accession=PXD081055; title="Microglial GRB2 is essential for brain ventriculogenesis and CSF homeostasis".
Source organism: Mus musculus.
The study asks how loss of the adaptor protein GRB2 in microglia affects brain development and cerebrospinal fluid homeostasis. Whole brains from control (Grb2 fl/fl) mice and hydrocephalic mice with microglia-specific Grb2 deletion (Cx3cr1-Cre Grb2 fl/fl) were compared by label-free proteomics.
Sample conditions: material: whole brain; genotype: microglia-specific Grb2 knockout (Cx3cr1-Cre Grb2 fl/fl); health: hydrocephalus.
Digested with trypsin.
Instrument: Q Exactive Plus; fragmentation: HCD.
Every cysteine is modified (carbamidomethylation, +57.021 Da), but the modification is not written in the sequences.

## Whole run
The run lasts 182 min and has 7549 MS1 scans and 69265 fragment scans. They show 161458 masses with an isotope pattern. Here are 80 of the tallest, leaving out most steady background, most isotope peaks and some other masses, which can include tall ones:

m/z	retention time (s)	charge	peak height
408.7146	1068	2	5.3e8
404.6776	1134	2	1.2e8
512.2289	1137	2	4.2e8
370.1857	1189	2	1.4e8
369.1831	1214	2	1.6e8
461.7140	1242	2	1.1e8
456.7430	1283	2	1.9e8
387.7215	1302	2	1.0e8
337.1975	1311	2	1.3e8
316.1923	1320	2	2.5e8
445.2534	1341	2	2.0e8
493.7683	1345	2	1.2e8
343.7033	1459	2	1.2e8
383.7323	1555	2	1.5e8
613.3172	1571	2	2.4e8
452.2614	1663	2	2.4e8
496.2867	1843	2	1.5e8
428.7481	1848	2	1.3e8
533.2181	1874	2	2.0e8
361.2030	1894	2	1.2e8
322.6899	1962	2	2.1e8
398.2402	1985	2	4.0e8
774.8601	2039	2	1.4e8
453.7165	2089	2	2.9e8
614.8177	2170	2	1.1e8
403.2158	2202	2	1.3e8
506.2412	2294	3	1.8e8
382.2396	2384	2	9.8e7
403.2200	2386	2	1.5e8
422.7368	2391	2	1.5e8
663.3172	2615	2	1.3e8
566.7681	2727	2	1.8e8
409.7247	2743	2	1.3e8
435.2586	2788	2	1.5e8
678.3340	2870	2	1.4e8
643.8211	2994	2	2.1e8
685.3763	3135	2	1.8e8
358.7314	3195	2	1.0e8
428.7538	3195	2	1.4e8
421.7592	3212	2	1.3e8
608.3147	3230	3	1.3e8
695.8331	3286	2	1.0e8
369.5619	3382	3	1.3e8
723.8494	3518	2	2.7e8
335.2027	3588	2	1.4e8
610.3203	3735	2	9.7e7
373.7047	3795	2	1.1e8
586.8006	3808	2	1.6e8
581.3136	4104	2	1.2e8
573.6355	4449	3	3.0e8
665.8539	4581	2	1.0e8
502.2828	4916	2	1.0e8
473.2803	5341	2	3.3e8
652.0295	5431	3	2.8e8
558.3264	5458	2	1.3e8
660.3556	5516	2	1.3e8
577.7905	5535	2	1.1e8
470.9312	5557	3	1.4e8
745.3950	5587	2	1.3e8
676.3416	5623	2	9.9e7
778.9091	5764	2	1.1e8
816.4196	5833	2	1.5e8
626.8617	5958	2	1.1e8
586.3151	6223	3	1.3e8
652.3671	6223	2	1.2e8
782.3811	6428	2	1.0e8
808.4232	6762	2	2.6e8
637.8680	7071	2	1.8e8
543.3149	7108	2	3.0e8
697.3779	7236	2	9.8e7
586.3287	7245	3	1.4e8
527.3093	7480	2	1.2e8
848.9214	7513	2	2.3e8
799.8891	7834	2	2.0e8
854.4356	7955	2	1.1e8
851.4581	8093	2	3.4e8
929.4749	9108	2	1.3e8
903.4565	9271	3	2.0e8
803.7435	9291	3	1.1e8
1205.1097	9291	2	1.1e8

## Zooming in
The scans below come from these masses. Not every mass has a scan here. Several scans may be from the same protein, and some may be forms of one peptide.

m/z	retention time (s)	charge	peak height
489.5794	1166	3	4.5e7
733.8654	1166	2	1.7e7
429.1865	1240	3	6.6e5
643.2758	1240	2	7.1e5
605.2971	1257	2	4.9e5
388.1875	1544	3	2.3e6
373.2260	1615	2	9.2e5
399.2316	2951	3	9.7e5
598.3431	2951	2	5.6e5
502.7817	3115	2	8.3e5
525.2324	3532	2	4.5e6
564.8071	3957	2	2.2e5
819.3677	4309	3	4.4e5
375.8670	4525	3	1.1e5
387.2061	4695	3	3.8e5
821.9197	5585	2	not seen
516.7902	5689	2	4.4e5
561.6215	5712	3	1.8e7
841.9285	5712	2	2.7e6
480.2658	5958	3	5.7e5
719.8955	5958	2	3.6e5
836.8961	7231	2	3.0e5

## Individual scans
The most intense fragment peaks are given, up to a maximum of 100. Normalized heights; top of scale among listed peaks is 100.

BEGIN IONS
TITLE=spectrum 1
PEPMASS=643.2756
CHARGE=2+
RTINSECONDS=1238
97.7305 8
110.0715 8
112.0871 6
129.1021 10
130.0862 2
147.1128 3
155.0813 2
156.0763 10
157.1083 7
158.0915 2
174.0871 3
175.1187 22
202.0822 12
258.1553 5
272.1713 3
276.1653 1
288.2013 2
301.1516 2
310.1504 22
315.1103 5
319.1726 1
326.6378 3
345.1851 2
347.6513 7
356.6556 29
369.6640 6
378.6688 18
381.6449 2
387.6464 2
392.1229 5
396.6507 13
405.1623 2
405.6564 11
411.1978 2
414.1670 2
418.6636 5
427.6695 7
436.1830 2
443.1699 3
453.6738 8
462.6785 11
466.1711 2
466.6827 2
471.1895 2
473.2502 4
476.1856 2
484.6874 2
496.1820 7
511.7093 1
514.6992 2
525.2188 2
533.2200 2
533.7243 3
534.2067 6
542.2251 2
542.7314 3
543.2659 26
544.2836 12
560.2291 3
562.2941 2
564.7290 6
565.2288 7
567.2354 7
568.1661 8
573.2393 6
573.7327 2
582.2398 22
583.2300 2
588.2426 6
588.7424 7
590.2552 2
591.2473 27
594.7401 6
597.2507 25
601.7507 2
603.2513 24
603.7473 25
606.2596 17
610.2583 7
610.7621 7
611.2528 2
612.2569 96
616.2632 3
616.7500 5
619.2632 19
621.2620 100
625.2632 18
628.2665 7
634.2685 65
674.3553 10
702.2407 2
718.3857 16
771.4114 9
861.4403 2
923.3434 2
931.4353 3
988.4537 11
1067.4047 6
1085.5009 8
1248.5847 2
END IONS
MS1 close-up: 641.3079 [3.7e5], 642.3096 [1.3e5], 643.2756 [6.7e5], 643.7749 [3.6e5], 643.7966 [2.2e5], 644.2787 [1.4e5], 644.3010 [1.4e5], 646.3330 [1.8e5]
Peak assignments:
| m/z | ion |
|---|---|
| 175.1187 | y1 +R |
| 276.1653 | y2 +T |
| 562.2941 | y5 +AQS |
| 718.3857 | y7 +GV |
| 436.1830 | y8++ +D(+37.95) |
| 542.7314 | y10++ +VN |
| 202.0822 | b2 +SN |
| 301.1516 | b3 +V |
| 568.1661 | b5 +ND(+37.95) |
| 923.3434 | b9 |
| 157.1083 | y1-H2O |
| 158.0915 | y1-NH3 |
| 258.1553 | y2-H2O |
| 345.1851 | y3-H2O |
| 473.2502 | y4-H2O |
| 544.2836 | y5-H2O |
| 427.6695 | y8-NH3++ |
| 484.6874 | y9-NH3++ |
| 533.7243 | y10-H2O++ |
| 591.2473 | y11-NH3++ |
| 174.0871 | a2 |
| 634.2685 | precursor-H2O++ |
| 112.0871 | imm(R-NH3) |
Best hit: SNVNDGVAQSTR plus a calcium ion in place of two protons (+37.947 Da), site not determined, probability 0.90

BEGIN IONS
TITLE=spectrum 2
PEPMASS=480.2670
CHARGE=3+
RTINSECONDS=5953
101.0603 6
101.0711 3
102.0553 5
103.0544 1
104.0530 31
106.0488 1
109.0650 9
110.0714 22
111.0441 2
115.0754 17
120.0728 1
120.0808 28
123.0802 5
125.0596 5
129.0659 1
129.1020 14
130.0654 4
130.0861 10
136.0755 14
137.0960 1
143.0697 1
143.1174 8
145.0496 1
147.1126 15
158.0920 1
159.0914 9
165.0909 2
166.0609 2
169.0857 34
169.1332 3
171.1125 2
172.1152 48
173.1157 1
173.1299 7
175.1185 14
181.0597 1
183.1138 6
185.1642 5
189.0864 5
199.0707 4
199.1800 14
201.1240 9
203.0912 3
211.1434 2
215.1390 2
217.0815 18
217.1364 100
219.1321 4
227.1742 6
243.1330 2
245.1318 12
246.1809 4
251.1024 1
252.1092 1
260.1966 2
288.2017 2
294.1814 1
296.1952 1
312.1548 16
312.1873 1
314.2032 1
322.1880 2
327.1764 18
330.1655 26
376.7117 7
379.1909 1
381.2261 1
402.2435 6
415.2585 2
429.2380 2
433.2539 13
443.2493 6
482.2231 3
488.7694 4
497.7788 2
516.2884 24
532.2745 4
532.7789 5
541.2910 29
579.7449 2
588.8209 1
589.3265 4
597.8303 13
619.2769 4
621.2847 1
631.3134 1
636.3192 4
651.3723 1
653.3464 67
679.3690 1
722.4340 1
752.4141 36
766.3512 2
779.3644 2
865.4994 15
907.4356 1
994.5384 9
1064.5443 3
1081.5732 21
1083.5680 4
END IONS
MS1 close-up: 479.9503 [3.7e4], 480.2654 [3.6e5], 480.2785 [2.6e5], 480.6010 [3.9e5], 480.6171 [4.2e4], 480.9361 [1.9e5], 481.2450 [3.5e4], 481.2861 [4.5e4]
Peak assignments:
| m/z | ion |
|---|---|
| 175.1185 | y1 +R |
| 288.2017 | y2 +L |
| 402.2435 | y3 +N |
| 516.2884 | y4 +N |
| 653.3464 | y5 +H |
| 327.1764 | y5++ |
| 752.4141 | y6 +V |
| 376.7117 | y6++ |
| 865.4994 | y7 +L |
| 433.2539 | y7++ |
| 994.5384 | y8 +E |
| 497.7788 | y8++ |
| 1081.5732 | y9 +S |
| 541.2910 | y9++ |
| 597.8303 | y10++ +I |
| 245.1318 | b2 +MI |
| 158.0920 | y1-NH3 |
| 636.3192 | y5-NH3 |
| 488.7694 | y8-H2O++ |
| 1064.5443 | y9-NH3 |
| 532.7789 | y9-NH3++ |
| 588.8209 | y10-H2O++ |
| 217.1364 | a2 |
| 173.1299 | internal IS-CO |
| 183.1138 | internal IS-H2O |
| 189.0864 | internal SE-CO |
| 199.0707 | internal SE-H2O |
| 199.1800 | internal II-CO |
| 201.1240 | internal IS |
| 215.1390 | internal EL-CO |
| 217.0815 | internal SE |
| 227.1742 | internal II |
| 243.1330 | internal EL |
| 252.1092 | internal HN |
| 312.1548 | internal ISE-H2O |
| 330.1655 | internal ISE |
| 443.2493 | internal IISE |
| 102.0553 | imm(E) |
| 104.0530 | imm(M) |
| 110.0714 | imm(H) |
Best hit: MIISELVHNNLR, probability 0.99

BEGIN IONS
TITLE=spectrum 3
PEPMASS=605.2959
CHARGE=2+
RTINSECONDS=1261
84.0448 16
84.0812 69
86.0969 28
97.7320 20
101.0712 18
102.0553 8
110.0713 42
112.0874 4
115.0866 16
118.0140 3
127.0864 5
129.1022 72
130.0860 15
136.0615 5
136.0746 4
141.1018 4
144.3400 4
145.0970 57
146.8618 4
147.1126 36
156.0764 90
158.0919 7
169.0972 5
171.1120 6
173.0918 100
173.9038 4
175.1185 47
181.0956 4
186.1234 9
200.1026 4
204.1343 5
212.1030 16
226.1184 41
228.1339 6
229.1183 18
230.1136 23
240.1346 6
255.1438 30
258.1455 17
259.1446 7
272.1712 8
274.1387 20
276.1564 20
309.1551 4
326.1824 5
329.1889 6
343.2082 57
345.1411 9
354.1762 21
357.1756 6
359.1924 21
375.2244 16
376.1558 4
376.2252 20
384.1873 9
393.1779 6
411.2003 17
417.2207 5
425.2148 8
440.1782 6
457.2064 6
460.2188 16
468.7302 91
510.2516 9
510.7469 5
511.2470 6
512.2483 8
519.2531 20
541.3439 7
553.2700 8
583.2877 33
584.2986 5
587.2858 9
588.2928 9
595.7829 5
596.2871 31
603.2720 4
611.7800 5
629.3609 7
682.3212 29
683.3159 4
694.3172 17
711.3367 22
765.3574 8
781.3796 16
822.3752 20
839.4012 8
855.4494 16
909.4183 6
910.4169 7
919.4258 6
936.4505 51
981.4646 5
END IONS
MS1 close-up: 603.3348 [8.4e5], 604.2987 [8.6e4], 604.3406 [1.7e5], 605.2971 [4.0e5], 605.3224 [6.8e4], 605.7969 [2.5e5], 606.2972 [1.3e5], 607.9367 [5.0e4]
Peak assignments:
| m/z | ion |
|---|---|
| 156.0764 | y1 +H |
| 255.1438 | y2 +V |
| 384.1873 | y3 +E |
| 512.2483 | y4 +Q |
| 583.2877 | y5 +A |
| 711.3367 | y6 +Q |
| 839.4012 | y7 +Q |
| 936.4505 | y8 +P |
| 468.7302 | y8++ |
| 519.2531 | y9++ +T |
| 173.0918 | b2 +TA |
| 274.1387 | b3 +T |
| 694.3172 | y6-NH3 |
| 822.3752 | y7-NH3 |
| 411.2003 | y7-H2O++ |
| 919.4258 | y8-NH3 |
| 460.2188 | y8-NH3++ |
| 510.2516 | y9-H2O++ |
| 510.7469 | y9-NH3++ |
| 145.0970 | a2 |
| 596.2871 | precursor-H2O++ |
| 200.1026 | internal QA |
| 226.1184 | internal PQ |
| 229.1183 | internal EV |
| 354.1762 | internal PQQ |
| 357.1756 | internal QEV |
| 425.2148 | internal PQQA |
| 457.2064 | internal QAQE |
| 553.2700 | internal PQQAQ |
| 84.0448 | imm(E-H2O) |
| 101.0712 | imm(Q) |
| 102.0553 | imm(E) |
| 110.0713 | imm(H) |
| 511.2470 | y9-NH3++ isotope |
Best hit: TATPQQAQEVH, probability 0.99

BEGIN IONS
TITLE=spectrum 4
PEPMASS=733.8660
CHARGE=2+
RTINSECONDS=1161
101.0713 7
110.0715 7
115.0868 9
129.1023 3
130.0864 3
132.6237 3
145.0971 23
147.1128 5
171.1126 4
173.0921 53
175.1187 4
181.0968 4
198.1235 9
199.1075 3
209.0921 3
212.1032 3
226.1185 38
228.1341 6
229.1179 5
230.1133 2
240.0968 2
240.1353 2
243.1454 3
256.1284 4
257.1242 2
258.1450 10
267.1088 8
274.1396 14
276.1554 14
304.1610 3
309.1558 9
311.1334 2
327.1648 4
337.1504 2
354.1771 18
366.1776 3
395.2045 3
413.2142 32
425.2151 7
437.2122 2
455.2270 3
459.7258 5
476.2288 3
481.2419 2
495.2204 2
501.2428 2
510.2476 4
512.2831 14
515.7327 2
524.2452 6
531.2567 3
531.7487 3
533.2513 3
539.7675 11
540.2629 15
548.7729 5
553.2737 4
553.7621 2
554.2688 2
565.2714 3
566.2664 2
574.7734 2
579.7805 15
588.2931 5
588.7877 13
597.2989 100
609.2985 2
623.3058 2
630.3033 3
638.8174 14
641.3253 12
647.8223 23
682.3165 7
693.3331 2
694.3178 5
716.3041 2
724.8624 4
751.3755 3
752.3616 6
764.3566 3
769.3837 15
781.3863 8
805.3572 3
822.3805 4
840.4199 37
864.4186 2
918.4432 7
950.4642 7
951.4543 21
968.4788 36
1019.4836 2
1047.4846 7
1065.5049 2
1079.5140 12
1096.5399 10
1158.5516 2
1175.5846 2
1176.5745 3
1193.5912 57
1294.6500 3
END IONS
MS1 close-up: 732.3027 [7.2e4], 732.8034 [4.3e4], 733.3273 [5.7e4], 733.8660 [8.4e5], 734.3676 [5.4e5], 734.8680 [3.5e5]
Against scan 3, this peptide measures about 257.14 Da heavier. The peaks in common include that scan's b2 and b3. Shifted by that mass: that scan's y1 to 413.2142 (y3 here), y2 to 512.2831 (y4 here), y3 to 641.3253 (y5 here), y4 to 769.3837 (y6 here), y5 to 840.4199 (y7 here).
Peak assignments:
| m/z | ion |
|---|---|
| 147.1128 | y1 +K |
| 276.1554 | y2 +E |
| 413.2142 | y3 +H |
| 512.2831 | y4 +V |
| 641.3253 | y5 +E |
| 769.3837 | y6 +Q |
| 840.4199 | y7 +A |
| 968.4788 | y8 +Q |
| 1096.5399 | y9 +Q |
| 548.7729 | y9++ |
| 1193.5912 | y10 +P |
| 597.2989 | y10++ |
| 1294.6500 | y11 +T |
| 647.8223 | y11++ |
| 173.0921 | b2 +TA |
| 274.1396 | b3 +T |
| 129.1023 | y1-H2O |
| 130.0864 | y1-NH3 |
| 258.1450 | y2-H2O |
| 395.2045 | y3-H2O |
| 751.3755 | y6-H2O |
| 752.3616 | y6-NH3 |
| 950.4642 | y8-H2O |
| 951.4543 | y8-NH3 |
| 476.2288 | y8-NH3++ |
| 1079.5140 | y9-NH3 |
| 539.7675 | y9-H2O++ |
| 540.2629 | y9-NH3++ |
| 1175.5846 | y10-H2O |
| 1176.5745 | y10-NH3 |
| 588.2931 | y10-H2O++ |
| 588.7877 | y10-NH3++ |
| 638.8174 | y11-H2O++ |
| 256.1284 | b3-H2O |
| 481.2419 | b5-H2O |
| 609.2985 | b6-H2O |
| 145.0971 | a2 |
| 724.8624 | precursor-H2O++ |
| 171.1126 | internal TP-CO |
| 181.0968 | internal TP-H2O |
| 198.1235 | internal PQ-CO |
| 199.1075 | internal TP |
| 226.1185 | internal PQ |
| 229.1179 | internal EV |
| 257.1242 | internal QQ |
| 267.1088 | internal HE |
| 309.1558 | internal TPQ-H2O |
| 327.1648 | internal TPQ |
| 354.1771 | internal PQQ |
| 366.1776 | internal EVH |
| 425.2151 | internal PQQA |
| 455.2270 | internal TPQQ |
| 495.2204 | internal EVHE |
| 553.2737 | internal PQQAQ |
| 682.3165 | internal PQQAQE |
| 101.0713 | imm(Q) |
| 110.0715 | imm(H) |
Best hit: TATPQQAQEVHEK, probability 0.99

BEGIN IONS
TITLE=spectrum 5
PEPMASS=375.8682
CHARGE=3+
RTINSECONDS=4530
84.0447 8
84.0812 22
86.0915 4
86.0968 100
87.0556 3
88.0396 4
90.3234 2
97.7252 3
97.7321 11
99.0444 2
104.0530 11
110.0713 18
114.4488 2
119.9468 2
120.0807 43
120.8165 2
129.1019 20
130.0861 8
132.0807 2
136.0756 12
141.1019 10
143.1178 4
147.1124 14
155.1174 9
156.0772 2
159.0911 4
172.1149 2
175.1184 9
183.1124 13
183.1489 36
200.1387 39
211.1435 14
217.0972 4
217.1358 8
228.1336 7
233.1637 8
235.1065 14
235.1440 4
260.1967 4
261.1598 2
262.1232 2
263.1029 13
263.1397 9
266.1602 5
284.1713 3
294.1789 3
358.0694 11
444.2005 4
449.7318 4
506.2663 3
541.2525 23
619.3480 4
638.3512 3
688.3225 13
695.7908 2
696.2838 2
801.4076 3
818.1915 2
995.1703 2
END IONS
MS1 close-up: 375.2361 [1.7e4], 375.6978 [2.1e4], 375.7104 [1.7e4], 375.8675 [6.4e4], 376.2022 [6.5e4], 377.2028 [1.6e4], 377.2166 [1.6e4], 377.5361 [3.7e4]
Peak assignments:
| m/z | ion |
|---|---|
| 147.1124 | y1 +K |
| 284.1713 | y2 +H |
| 444.2005 | y3 +C |
| 541.2525 | y4 +P |
| 688.3225 | y5 +F |
| 801.4076 | y6 +I |
| 449.7318 | y7++ +P |
| 228.1336 | b2 +NL |
| 129.1019 | y1-H2O |
| 130.0861 | y1-NH3 |
| 266.1602 | y2-H2O |
| 87.0556 | a1 |
| 200.1387 | a2 |
| 183.1489 | internal LP-CO |
| 211.1435 | internal LP |
| 233.1637 | internal IF-CO |
| 261.1598 | internal IF |
| 84.0812 | imm(K-NH3) |
| 86.0968 | imm(L/I) |
| 110.0713 | imm(H) |
| 120.0807 | imm(F) |
Best hit: NLPIFPCHK, probability 0.99

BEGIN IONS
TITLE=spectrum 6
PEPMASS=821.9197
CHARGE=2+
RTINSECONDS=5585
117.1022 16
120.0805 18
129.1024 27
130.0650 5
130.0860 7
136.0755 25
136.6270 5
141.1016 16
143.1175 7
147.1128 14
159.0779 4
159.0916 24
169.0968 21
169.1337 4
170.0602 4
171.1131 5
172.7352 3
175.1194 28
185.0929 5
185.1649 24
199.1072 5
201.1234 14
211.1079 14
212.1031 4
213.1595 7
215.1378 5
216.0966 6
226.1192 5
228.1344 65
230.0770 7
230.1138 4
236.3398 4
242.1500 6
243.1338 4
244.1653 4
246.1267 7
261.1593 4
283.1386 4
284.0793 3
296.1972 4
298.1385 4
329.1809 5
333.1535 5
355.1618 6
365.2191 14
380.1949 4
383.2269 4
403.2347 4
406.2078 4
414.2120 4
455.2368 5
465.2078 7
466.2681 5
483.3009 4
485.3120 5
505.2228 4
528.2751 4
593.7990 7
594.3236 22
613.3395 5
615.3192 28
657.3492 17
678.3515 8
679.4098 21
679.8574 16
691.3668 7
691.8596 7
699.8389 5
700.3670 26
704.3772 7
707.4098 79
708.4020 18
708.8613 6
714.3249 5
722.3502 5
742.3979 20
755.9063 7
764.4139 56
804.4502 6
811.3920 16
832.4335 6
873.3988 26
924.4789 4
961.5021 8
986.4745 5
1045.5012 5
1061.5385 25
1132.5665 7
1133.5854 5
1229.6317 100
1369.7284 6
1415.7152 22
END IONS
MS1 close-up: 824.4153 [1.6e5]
Peak assignments:
| m/z | ion |
|---|---|
| 175.1194 | y1 +R |
| 403.2347 | y3 +VE |
| 704.3772 | y6 +GML |
| 832.4335 | y7 +Q |
| 1061.5385 | y9 +TQ |
| 1132.5665 | y10 +A |
| 1229.6317 | y11 +P |
| 615.3192 | y11++ |
| 1415.7152 | y12 +W |
| 228.1344 | b2 +VQ |
| 414.2120 | b3 +W |
| 699.8389 | y12-NH3++ |
| 211.1079 | b2-NH3 |
| 159.0916 | imm(W) |
Best hit: VQWPATQQGMLVER, probability 0.99

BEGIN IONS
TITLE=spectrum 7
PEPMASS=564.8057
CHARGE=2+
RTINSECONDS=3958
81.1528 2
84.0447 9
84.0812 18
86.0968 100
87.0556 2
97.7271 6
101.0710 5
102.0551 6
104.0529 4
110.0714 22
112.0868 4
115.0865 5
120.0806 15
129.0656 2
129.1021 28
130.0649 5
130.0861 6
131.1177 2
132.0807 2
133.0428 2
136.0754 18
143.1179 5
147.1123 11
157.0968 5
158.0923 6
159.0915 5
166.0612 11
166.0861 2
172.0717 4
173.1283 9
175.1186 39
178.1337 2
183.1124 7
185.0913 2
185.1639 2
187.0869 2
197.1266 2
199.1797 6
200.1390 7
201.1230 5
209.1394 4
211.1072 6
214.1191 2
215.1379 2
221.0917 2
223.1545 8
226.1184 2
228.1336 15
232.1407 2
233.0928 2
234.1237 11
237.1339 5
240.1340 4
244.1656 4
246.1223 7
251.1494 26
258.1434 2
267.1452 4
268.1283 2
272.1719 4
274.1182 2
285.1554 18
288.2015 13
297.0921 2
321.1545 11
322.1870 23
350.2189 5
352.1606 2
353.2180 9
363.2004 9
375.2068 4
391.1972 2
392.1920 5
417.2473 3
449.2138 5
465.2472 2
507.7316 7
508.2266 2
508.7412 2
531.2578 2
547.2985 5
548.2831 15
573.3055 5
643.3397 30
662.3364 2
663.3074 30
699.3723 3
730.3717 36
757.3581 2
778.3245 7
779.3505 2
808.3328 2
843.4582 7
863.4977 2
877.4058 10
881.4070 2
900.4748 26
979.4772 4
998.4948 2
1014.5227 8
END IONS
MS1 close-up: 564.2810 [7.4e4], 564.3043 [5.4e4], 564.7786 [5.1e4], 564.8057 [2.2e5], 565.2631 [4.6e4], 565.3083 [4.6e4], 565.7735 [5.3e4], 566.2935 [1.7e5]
Peak assignments:
| m/z | ion |
|---|---|
| 175.1186 | y1 +R |
| 288.2015 | y2 +I |
| 417.2473 | y3 +E |
| 643.3397 | y5 +PE |
| 730.3717 | y6 +S |
| 843.4582 | y7 +L |
| 900.4748 | y8 +G |
| 1014.5227 | y9 +N |
| 228.1336 | b2 +IN |
| 285.1554 | b3 +G |
| 158.0923 | y1-NH3 |
| 211.1072 | b2-NH3 |
| 267.1452 | b3-H2O |
| 268.1283 | b3-NH3 |
| 200.1390 | a2 |
| 240.1340 | internal GLS-H2O |
| 258.1434 | internal GLS |
| 84.0447 | imm(E-H2O) |
| 86.0968 | imm(L/I) |
| 87.0556 | imm(N) |
| 102.0551 | imm(E) |
| 112.0868 | imm(R-NH3) |
Best hit: INGLSPEEIR as its M+1 isotope, probability 0.99

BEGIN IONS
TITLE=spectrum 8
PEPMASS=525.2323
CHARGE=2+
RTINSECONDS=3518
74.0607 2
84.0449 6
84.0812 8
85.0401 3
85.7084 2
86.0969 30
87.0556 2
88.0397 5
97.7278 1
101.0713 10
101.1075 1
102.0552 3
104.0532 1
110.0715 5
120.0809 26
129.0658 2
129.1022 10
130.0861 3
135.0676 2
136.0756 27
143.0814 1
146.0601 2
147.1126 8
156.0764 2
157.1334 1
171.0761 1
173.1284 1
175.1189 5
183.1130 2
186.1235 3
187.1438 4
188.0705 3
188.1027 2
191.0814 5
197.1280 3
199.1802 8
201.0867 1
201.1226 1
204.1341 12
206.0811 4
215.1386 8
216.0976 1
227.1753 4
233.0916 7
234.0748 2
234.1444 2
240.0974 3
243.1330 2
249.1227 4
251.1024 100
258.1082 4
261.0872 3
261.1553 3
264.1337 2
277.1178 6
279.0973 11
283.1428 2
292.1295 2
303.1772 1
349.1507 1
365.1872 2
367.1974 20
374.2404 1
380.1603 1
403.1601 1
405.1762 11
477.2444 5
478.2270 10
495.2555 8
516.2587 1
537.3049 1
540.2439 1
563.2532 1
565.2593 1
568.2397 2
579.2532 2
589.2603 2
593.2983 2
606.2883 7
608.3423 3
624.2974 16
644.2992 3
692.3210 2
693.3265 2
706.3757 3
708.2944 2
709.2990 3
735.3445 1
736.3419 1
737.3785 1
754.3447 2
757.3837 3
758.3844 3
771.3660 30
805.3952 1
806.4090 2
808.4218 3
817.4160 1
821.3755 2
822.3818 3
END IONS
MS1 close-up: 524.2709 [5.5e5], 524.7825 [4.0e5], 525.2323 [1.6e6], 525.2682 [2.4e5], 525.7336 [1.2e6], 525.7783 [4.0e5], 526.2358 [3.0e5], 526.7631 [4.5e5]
Peak assignments:
| m/z | ion |
|---|---|
| 147.1126 | y1 +K |
| 204.1341 | y2 +G |
| 367.1974 | y3 +Y |
| 495.2555 | y4 +Q |
| 624.2974 | y5 +E |
| 771.3660 | y6 +F |
| 279.0973 | b2 +DY |
| 129.1022 | y1-H2O |
| 130.0861 | y1-NH3 |
| 186.1235 | y2-H2O |
| 477.2444 | y4-H2O |
| 478.2270 | y4-NH3 |
| 606.2883 | y5-H2O |
| 754.3447 | y6-NH3 |
| 261.0872 | b2-H2O |
| 88.0397 | a1 |
| 251.1024 | a2 |
| 240.0974 | internal EQ-H2O |
| 249.1227 | internal FE-CO |
| 258.1082 | internal EQ |
| 264.1337 | internal QY-CO |
| 277.1178 | internal FE |
| 292.1295 | internal QY |
| 349.1507 | internal QYG |
| 405.1762 | internal FEQ |
| 568.2397 | internal YFEQ |
| 84.0449 | imm(E-H2O) |
| 84.0812 | imm(K-NH3) |
| 101.0713 | imm(Q) |
| 101.1075 | imm(K) |
| 102.0552 | imm(E) |
| 120.0809 | imm(F) |
| 136.0756 | imm(Y) |
Best hit: DYFEQYGK, probability 0.99

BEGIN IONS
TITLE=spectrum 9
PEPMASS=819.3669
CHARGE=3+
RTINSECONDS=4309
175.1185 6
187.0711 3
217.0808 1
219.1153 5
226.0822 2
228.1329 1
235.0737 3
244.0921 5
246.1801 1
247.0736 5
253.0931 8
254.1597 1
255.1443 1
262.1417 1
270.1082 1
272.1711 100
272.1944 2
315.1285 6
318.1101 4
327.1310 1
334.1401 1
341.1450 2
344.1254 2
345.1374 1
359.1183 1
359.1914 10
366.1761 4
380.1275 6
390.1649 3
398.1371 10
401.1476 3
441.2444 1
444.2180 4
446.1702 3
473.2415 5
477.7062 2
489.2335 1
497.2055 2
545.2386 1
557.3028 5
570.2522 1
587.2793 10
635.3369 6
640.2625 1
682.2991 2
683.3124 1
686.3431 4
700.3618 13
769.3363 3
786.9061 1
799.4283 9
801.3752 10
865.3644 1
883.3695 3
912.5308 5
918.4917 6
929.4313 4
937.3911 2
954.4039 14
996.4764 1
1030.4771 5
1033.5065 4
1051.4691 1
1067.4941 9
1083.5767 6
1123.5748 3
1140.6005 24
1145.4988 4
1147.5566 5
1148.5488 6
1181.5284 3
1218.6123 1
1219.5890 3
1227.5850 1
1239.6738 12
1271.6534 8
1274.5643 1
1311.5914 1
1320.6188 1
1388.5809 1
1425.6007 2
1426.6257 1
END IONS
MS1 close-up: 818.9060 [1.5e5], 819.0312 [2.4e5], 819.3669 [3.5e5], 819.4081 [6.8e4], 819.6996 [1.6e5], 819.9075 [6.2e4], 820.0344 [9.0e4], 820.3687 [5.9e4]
Peak assignments: nothing assigned
Best hit: unassigned
Part of the spectrum fits: YSM(+15.99)VGGNLVINNPDK, charge 2, m/z 818.90; its peaks: y2 262.1417, y3 359.1914, b3 398.1371, b4 497.2055, y5 587.2793, y6 700.3618, y7 799.4283, y10 1083.5767, y11 1140.6005, y12 1239.6738

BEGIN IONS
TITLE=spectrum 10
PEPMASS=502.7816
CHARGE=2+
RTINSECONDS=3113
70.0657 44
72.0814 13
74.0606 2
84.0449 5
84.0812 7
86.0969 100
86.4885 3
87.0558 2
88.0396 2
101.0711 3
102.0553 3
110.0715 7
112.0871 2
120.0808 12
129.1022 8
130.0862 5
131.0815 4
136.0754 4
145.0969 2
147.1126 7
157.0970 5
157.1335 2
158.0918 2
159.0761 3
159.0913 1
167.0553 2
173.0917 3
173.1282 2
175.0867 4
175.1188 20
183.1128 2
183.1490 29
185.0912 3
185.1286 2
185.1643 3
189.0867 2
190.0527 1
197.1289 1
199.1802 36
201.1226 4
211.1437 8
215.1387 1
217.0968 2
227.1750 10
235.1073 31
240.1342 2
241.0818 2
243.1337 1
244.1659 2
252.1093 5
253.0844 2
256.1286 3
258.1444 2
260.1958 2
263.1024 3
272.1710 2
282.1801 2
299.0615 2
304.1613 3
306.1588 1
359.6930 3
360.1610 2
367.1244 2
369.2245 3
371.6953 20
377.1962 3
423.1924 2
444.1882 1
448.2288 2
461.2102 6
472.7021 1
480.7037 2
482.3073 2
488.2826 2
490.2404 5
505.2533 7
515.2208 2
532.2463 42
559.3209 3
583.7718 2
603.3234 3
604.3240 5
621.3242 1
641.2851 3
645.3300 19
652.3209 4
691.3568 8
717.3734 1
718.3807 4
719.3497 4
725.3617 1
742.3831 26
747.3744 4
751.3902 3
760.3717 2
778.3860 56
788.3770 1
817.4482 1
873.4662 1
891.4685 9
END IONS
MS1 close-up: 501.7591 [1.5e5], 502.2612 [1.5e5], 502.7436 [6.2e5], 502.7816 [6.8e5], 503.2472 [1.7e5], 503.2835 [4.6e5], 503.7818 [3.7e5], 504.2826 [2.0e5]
Peak assignments:
| m/z | ion |
|---|---|
| 175.1188 | y1 +R |
| 306.1588 | y2 +M |
| 377.1962 | y3 +A |
| 505.2533 | y4 +Q |
| 604.3240 | y5 +V |
| 691.3568 | y6 +S |
| 778.3860 | y7 +S |
| 891.4685 | y8 +L |
| 227.1750 | b2 +IL |
| 158.0918 | y1-NH3 |
| 760.3717 | y7-H2O |
| 873.4662 | y8-H2O |
| 199.1802 | a2 |
| 72.0814 | imm(V) |
| 84.0449 | imm(Q-NH3) |
| 86.0969 | imm(L/I) |
| 101.0711 | imm(Q) |
| 112.0871 | imm(R-NH3) |
Best hit: ILSSVQAMR, probability 0.99
Likely co-fragmented peptide: DFPIANGDR, charge 2, m/z 502.74; its peaks: b2 263.1024, y4 461.2102, y5 532.2463, y6 645.3300, y7 742.3831

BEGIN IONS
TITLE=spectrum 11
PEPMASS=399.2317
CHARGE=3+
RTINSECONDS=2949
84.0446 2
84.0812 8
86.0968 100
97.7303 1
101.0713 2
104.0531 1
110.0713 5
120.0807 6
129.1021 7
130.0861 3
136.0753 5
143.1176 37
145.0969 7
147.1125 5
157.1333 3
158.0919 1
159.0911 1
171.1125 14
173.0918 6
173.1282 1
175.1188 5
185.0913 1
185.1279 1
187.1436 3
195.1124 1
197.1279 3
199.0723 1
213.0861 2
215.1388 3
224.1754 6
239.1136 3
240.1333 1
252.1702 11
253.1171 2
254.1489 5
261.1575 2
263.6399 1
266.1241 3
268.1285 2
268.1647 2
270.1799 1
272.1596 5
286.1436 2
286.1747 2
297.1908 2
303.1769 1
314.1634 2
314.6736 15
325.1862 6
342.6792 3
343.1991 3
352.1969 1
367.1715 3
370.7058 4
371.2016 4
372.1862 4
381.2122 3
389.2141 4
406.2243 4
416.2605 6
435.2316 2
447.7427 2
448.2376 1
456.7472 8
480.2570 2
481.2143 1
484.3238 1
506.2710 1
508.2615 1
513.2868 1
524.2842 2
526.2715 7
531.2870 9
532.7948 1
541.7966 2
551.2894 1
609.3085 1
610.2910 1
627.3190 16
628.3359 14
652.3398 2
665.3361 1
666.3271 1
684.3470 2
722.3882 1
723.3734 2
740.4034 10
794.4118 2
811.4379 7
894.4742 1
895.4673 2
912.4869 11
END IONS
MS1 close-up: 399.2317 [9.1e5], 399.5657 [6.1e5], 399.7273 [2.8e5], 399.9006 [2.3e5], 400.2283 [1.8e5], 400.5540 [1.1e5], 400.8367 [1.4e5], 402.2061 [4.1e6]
Peak assignments:
| m/z | ion |
|---|---|
| 147.1125 | y1 +K |
| 261.1575 | y2 +N |
| 389.2141 | y3 +Q |
| 195.1124 | y3++ |
| 526.2715 | y4 +H |
| 263.6399 | y4++ |
| 627.3190 | y5 +T |
| 314.1634 | y5++ |
| 740.4034 | y6 +I |
| 370.7058 | y6++ |
| 811.4379 | y7 +A |
| 406.2243 | y7++ |
| 912.4869 | y8 +T |
| 456.7472 | y8++ |
| 513.2868 | y9++ +I |
| 541.7966 | y10++ +G |
| 171.1125 | b2 +IG |
| 129.1021 | y1-H2O |
| 130.0861 | y1-NH3 |
| 371.2016 | y3-H2O |
| 372.1862 | y3-NH3 |
| 508.2615 | y4-H2O |
| 609.3085 | y5-H2O |
| 610.2910 | y5-NH3 |
| 722.3882 | y6-H2O |
| 723.3734 | y6-NH3 |
| 794.4118 | y7-NH3 |
| 894.4742 | y8-H2O |
| 895.4673 | y8-NH3 |
| 447.7427 | y8-H2O++ |
| 448.2376 | y8-NH3++ |
| 532.7948 | y10-H2O++ |
| 143.1176 | a2 |
| 145.0969 | internal TA-CO |
| 157.1333 | internal AI-CO |
| 173.0918 | internal TA |
| 185.1279 | internal AI |
| 187.1436 | internal IT-CO |
| 197.1279 | internal IT-H2O |
| 215.1388 | internal IT |
| 239.1136 | internal TH |
| 254.1489 | internal GIT-H2O |
| 266.1241 | internal HQ |
| 268.1647 | internal ITA-H2O |
| 272.1596 | internal GIT |
| 286.1747 | internal ITA |
| 343.1991 | internal GITA |
| 352.1969 | internal ITH |
| 367.1715 | internal THQ |
| 480.2570 | internal ITHQ |
| 481.2143 | internal THQN |
| 84.0446 | imm(Q-NH3) |
| 84.0812 | imm(K-NH3) |
| 86.0968 | imm(L/I) |
| 101.0713 | imm(Q) |
| 110.0713 | imm(H) |
Best hit: IGITAITHQNK, probability 0.99

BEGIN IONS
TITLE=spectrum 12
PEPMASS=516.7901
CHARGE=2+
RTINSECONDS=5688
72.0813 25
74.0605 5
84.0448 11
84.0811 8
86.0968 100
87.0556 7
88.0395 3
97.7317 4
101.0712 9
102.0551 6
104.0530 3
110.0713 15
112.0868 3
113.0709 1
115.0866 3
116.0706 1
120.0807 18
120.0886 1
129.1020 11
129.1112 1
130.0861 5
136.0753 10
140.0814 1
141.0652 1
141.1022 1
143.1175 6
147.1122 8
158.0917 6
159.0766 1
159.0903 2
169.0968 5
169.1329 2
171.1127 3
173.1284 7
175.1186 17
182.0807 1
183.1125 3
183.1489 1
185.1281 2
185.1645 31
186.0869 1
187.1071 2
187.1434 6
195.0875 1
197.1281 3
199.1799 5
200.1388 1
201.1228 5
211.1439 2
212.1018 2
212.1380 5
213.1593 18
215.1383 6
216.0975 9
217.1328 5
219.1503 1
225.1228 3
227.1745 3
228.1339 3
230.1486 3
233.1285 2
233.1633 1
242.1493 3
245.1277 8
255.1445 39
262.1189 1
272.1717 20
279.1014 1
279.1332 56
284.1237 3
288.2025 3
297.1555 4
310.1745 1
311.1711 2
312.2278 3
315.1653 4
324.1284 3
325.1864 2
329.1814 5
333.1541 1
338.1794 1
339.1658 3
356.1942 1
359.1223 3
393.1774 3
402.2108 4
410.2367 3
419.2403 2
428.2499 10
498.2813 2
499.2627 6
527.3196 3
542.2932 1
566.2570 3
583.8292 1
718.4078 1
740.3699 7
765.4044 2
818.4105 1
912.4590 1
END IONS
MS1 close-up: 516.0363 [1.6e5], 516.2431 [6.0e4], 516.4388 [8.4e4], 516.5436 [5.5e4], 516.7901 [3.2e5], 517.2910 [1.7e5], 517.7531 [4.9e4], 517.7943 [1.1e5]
Peak assignments:
| m/z | ion |
|---|---|
| 182.0807 | y1 +Y |
| 279.1332 | y2 +P |
| 393.1774 | y3 +N |
| 213.1593 | b2 +LV |
| 312.2278 | b3 +V |
| 527.3196 | b5 +SQ |
| 185.1645 | a2 |
| 297.1555 | internal VSQ-H2O |
| 311.1711 | internal SQL-H2O |
| 315.1653 | internal VSQ |
| 325.1864 | internal LNP |
| 329.1814 | internal SQL |
| 356.1942 | internal QLN |
| 428.2499 | internal VSQL |
| 72.0813 | imm(V) |
| 84.0448 | imm(Q-NH3) |
| 86.0968 | imm(L/I) |
| 87.0556 | imm(N) |
| 101.0712 | imm(Q) |
| 136.0753 | imm(Y) |
Best hit: LVVSQLNPY, probability 0.98

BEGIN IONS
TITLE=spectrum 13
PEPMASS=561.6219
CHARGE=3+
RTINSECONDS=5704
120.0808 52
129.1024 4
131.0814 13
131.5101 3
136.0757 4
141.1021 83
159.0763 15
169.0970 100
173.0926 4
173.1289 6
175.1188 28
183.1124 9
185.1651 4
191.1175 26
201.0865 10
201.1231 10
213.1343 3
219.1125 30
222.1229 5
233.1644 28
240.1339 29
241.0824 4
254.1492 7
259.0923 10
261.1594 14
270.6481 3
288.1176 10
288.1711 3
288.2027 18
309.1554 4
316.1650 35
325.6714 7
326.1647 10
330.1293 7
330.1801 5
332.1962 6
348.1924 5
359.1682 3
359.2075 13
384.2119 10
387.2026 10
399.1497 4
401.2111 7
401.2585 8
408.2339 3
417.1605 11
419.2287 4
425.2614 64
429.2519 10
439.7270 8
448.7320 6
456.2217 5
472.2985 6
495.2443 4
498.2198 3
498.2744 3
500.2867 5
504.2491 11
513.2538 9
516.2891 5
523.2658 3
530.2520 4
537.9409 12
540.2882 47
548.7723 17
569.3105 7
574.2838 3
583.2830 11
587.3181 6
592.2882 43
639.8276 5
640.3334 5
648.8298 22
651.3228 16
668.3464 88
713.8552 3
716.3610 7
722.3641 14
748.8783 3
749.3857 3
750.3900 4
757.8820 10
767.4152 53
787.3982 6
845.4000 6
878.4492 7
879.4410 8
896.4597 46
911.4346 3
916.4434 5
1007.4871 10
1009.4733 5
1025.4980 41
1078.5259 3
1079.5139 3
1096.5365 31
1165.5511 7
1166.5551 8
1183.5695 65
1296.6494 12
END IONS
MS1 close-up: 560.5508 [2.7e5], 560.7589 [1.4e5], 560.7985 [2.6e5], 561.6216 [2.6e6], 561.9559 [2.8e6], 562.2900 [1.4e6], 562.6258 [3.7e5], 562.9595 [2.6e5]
Peak assignments:
| m/z | ion |
|---|---|
| 175.1188 | y1 +R |
| 288.2027 | y2 +L |
| 425.2614 | y3 +H |
| 213.1343 | y3++ |
| 540.2882 | y4 +D |
| 270.6481 | y4++ |
| 668.3464 | y5 +Q |
| 767.4152 | y6 +V |
| 384.2119 | y6++ |
| 896.4597 | y7 +E |
| 448.7320 | y7++ |
| 1025.4980 | y8 +E |
| 513.2538 | y8++ |
| 1096.5365 | y9 +A |
| 548.7723 | y9++ |
| 1183.5695 | y10 +S |
| 592.2882 | y10++ |
| 1296.6494 | y11 +L |
| 648.8298 | y11++ |
| 722.3641 | y12++ +F |
| 757.8820 | y13++ +A |
| 537.9409 | y14+++ +P |
| 169.0970 | b2 +AP |
| 240.1339 | b3 +A |
| 387.2026 | b4 +F |
| 500.2867 | b5 +L |
| 587.3181 | b6 +S |
| 787.3982 | b8 +AE |
| 916.4434 | b9 +E |
| 408.2339 | y3-NH3 |
| 523.2658 | y4-NH3 |
| 651.3228 | y5-NH3 |
| 325.6714 | y5-H2O++ |
| 326.1647 | y5-NH3++ |
| 750.3900 | y6-NH3 |
| 878.4492 | y7-H2O |
| 439.7270 | y7-H2O++ |
| 1007.4871 | y8-H2O |
| 504.2491 | y8-H2O++ |
| 1078.5259 | y9-H2O |
| 1079.5139 | y9-NH3 |
| 1165.5511 | y10-H2O |
| 583.2830 | y10-H2O++ |
| 639.8276 | y11-H2O++ |
| 713.8552 | y12-NH3++ |
| 748.8783 | y13-H2O++ |
| 222.1229 | b3-H2O |
| 569.3105 | b6-H2O |
| 141.1021 | a2 |
| 359.2075 | a4 |
| 131.0814 | internal SA-CO |
| 159.0763 | internal SA |
| 173.0926 | internal AE-CO |
| 173.1289 | internal LS-CO |
| 183.1124 | internal LS-H2O |
| 191.1175 | internal AF-CO |
| 201.0865 | internal AE |
| 201.1231 | internal LS |
| 219.1125 | internal AF |
| 233.1644 | internal FL-CO |
| 241.0824 | internal EE-H2O |
| 259.0923 | internal EE |
| 261.1594 | internal FL |
| 288.1176 | internal SAE |
| 316.1650 | internal PAF |
| 330.1293 | internal AEE |
| 330.1801 | internal FLS-H2O |
| 332.1962 | internal AFL |
| 348.1924 | internal FLS |
| 417.1605 | internal SAEE |
| 419.2287 | internal AFLS |
| 429.2519 | internal PAFL |
| 120.0808 | imm(F) |
| 640.3334 | y11-H2O++ isotope |
| 749.3857 | y13-H2O++ isotope |
| 1166.5551 | y10-H2O isotope |
Best hit: APAFLSAEEVQDHLR, probability 0.99

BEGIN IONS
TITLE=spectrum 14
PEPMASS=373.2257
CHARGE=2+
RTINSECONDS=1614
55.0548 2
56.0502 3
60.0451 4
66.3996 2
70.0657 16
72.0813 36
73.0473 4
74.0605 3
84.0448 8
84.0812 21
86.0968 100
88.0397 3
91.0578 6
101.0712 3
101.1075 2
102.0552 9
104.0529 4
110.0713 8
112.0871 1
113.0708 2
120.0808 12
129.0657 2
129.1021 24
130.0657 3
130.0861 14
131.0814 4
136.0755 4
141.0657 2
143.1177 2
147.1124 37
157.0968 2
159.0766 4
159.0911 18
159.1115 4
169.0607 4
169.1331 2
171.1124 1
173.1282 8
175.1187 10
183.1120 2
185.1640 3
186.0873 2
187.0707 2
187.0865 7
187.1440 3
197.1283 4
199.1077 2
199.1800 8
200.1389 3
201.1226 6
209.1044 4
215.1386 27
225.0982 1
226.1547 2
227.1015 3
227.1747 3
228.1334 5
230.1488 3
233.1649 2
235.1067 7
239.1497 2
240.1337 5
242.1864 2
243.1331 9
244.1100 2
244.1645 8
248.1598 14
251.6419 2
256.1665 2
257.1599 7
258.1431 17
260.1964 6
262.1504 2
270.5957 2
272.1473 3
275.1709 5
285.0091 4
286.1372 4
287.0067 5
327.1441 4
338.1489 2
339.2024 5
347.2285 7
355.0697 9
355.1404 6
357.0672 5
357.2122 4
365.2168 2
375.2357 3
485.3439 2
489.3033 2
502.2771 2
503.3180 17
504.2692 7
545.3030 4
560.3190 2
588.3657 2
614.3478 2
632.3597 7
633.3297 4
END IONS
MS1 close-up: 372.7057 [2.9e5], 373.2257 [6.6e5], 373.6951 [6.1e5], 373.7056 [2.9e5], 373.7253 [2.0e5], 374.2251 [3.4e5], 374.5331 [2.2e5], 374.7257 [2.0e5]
Peak assignments:
| m/z | ion |
|---|---|
| 147.1124 | y1 +K |
| 248.1598 | y2 +T |
| 347.2285 | y3 +V |
| 503.3180 | y5 +GV |
| 632.3597 | y6 +E |
| 243.1331 | b2 +LE |
| 129.1021 | y1-H2O |
| 130.0861 | y1-NH3 |
| 230.1488 | y2-H2O |
| 614.3478 | y6-H2O |
| 215.1386 | a2 |
| 256.1665 | internal GVV |
| 286.1372 | internal EGV |
| 357.2122 | internal GVVT |
| 72.0813 | imm(V) |
| 74.0605 | imm(T) |
| 84.0448 | imm(E-H2O) |
| 84.0812 | imm(K-NH3) |
| 86.0968 | imm(L/I) |
| 101.1075 | imm(K) |
| 102.0552 | imm(E) |
Best hit: LEGVVTK, probability 0.98

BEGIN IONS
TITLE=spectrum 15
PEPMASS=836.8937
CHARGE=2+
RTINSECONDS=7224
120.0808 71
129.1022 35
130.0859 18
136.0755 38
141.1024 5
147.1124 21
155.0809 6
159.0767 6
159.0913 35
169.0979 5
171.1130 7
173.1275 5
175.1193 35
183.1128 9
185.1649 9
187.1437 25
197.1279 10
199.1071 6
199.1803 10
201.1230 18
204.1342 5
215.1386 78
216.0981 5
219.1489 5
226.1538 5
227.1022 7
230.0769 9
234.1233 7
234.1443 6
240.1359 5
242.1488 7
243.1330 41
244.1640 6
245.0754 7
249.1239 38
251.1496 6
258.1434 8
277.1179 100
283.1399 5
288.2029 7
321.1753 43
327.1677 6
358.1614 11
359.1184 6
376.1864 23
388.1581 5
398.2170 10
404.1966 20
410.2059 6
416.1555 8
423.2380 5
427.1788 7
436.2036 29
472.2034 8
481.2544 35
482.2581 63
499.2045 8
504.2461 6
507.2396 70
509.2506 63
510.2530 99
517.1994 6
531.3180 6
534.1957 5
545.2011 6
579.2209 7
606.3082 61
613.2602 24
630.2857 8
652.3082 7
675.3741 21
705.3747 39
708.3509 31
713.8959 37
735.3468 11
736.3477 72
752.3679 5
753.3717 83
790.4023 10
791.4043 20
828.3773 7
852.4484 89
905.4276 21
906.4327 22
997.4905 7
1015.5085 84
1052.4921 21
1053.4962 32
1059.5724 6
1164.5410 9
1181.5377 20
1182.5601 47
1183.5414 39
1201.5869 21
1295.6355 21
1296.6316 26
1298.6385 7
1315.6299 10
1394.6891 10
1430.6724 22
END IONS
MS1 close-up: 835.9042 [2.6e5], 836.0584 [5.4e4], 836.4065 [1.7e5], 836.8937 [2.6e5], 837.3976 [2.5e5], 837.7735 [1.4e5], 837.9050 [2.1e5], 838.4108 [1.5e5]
Peak assignments:
| m/z | ion |
|---|---|
| 147.1124 | y1 +K |
| 234.1443 | y2 +S |
| 321.1753 | y3 +S |
| 436.2036 | y4 +D |
| 507.2396 | y5 +A |
| 606.3082 | y6 +V |
| 705.3747 | y7 +V |
| 852.4484 | y8 +F |
| 1015.5085 | y9 +Y |
| 1201.5869 | y10 +W |
| 1315.6299 | y11 +N |
| 243.1330 | b2 +IE |
| 358.1614 | b3 +D |
| 472.2034 | b4 +N |
| 129.1022 | y1-H2O |
| 130.0859 | y1-NH3 |
| 997.4905 | y9-H2O |
| 215.1386 | a2 |
| 828.3773 | precursor-NH3++ |
| 359.1184 | internal EDN |
| 410.2059 | internal YFV |
| 416.1555 | internal DNW |
| 545.2011 | internal EDNW |
| 579.2209 | internal DNWY |
| 120.0808 | imm(F) |
| 136.0755 | imm(Y) |
| 159.0913 | imm(W) |
Best hit: IEDNWYFVVADSSK, probability 0.99
Likely co-fragmented peptide: FEVIEFDDGSGSVLR, charge 2, m/z 835.41; its peaks: y1 175.1193, b2 277.1179, y2 288.2029, b3 376.1864, y7 675.3741, y8 790.4023, y9 905.4276, y10 1052.4921, y11 1181.5377

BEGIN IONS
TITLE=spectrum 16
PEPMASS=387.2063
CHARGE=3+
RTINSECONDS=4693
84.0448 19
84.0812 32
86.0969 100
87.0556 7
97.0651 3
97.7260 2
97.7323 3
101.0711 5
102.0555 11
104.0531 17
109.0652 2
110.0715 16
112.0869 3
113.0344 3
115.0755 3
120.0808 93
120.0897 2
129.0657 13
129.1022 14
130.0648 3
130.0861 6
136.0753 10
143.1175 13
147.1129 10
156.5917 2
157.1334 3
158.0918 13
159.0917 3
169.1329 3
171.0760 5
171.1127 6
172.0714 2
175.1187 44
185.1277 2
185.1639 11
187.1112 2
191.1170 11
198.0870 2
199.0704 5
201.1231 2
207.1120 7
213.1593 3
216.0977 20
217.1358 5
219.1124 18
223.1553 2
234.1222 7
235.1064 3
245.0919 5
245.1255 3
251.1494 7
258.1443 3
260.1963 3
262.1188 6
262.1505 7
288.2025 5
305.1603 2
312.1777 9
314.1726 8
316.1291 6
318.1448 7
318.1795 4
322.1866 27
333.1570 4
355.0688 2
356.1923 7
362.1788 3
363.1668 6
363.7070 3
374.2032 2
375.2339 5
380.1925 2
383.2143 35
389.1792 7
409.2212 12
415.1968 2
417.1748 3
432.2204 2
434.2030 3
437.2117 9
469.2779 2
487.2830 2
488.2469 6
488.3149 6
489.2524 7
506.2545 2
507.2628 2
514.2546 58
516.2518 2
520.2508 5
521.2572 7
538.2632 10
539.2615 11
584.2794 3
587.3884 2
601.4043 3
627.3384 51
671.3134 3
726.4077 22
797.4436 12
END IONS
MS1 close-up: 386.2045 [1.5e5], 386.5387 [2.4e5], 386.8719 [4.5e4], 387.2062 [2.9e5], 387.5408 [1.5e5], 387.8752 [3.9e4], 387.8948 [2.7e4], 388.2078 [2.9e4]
Peak assignments:
| m/z | ion |
|---|---|
| 175.1187 | y1 +R |
| 312.1777 | y2 +H |
| 156.5917 | y2++ |
| 383.2143 | y3 +A |
| 514.2546 | y4 +M |
| 627.3384 | y5 +L |
| 314.1726 | y5++ |
| 726.4077 | y6 +V |
| 363.7070 | y6++ |
| 797.4436 | y7 +A |
| 216.0977 | b2 +TN |
| 363.1668 | b3 +F |
| 434.2030 | b4 +A |
| 158.0918 | y1-NH3 |
| 198.0870 | b2-H2O |
| 199.0704 | b2-NH3 |
| 417.1748 | b4-NH3 |
| 143.1175 | internal AV-CO |
| 171.1127 | internal AV |
| 185.1639 | internal VL-CO |
| 191.1170 | internal FA-CO |
| 213.1593 | internal VL |
| 219.1124 | internal FA |
| 234.1222 | internal NF-CO |
| 262.1188 | internal NF |
| 318.1795 | internal FAV |
| 333.1570 | internal NFA |
| 432.2204 | internal NFAV |
| 86.0969 | imm(L/I) |
| 87.0556 | imm(N) |
| 104.0531 | imm(M) |
| 110.0715 | imm(H) |
| 112.0869 | imm(R-NH3) |
| 120.0808 | imm(F) |
Best hit: TNFAVLMAHR, probability 0.99

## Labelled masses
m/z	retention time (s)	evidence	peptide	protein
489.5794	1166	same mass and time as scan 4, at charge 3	TATPQQAQEVHEK	Tpi1
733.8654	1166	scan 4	TATPQQAQEVHEK	Tpi1
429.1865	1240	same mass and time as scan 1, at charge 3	SNVNDGVAQSTR and a calcium ion in place of two protons (+37.947 Da), position not fixed by the fragments	Tpi1
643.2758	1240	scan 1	SNVNDGVAQSTR and a calcium ion in place of two protons (+37.947 Da), position not fixed by the fragments	Tpi1
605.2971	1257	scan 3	TATPQQAQEVH	Tpi1
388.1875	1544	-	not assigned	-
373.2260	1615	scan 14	LEGVVTK	Epha4 (or a close relative)
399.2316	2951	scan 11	IGITAITHQNK	Epha4
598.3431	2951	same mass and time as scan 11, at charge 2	IGITAITHQNK	Epha4
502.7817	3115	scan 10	ILSSVQAMR	Epha4
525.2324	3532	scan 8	DYFEQYGK	Hnrnpa1
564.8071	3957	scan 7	INGLSPEEIR as its M+1 isotope	Katnal1
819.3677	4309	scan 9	not assigned	-
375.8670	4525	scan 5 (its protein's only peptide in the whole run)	NLPIFPCHK	Rgs7 (rests on one peptide)
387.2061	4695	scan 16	TNFAVLMAHR	Adgrl1
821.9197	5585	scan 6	VQWPATQQGMLVER	Adgrl1
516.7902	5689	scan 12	LVVSQLNPY	Adgrl1
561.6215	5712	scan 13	APAFLSAEEVQDHLR	Crym
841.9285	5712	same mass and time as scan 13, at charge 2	APAFLSAEEVQDHLR	Crym
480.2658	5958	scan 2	MIISELVHNNLR	Adgrl1 (or a close relative)
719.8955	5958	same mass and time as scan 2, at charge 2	MIISELVHNNLR	Adgrl1 (or a close relative)
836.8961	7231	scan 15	IEDNWYFVVADSSK	Lgi1

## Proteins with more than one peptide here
- Scans 1, 3 and 4: 3 peptides of Triosephosphate isomerase (Tpi1, P17751). These scans cover residues 176-188 and 195-206 of its 249 residues.
- Scans 2, 6, 12 and 16: 4 peptides of Adhesion G protein-coupled receptor L1 (Adgrl1, Q80TR1). These scans cover residues 285-293, 483-496, 833-842 and 1277-1288 of its 1466 residues. 1 of the peptides could also come from a close relative.
- Scans 10, 11 and 14: 3 peptides of Ephrin type-A receptor 4 (Epha4, Q03137). These scans cover residues 685-691 and 954-973 of its 986 residues. 1 of the peptides could also come from a close relative.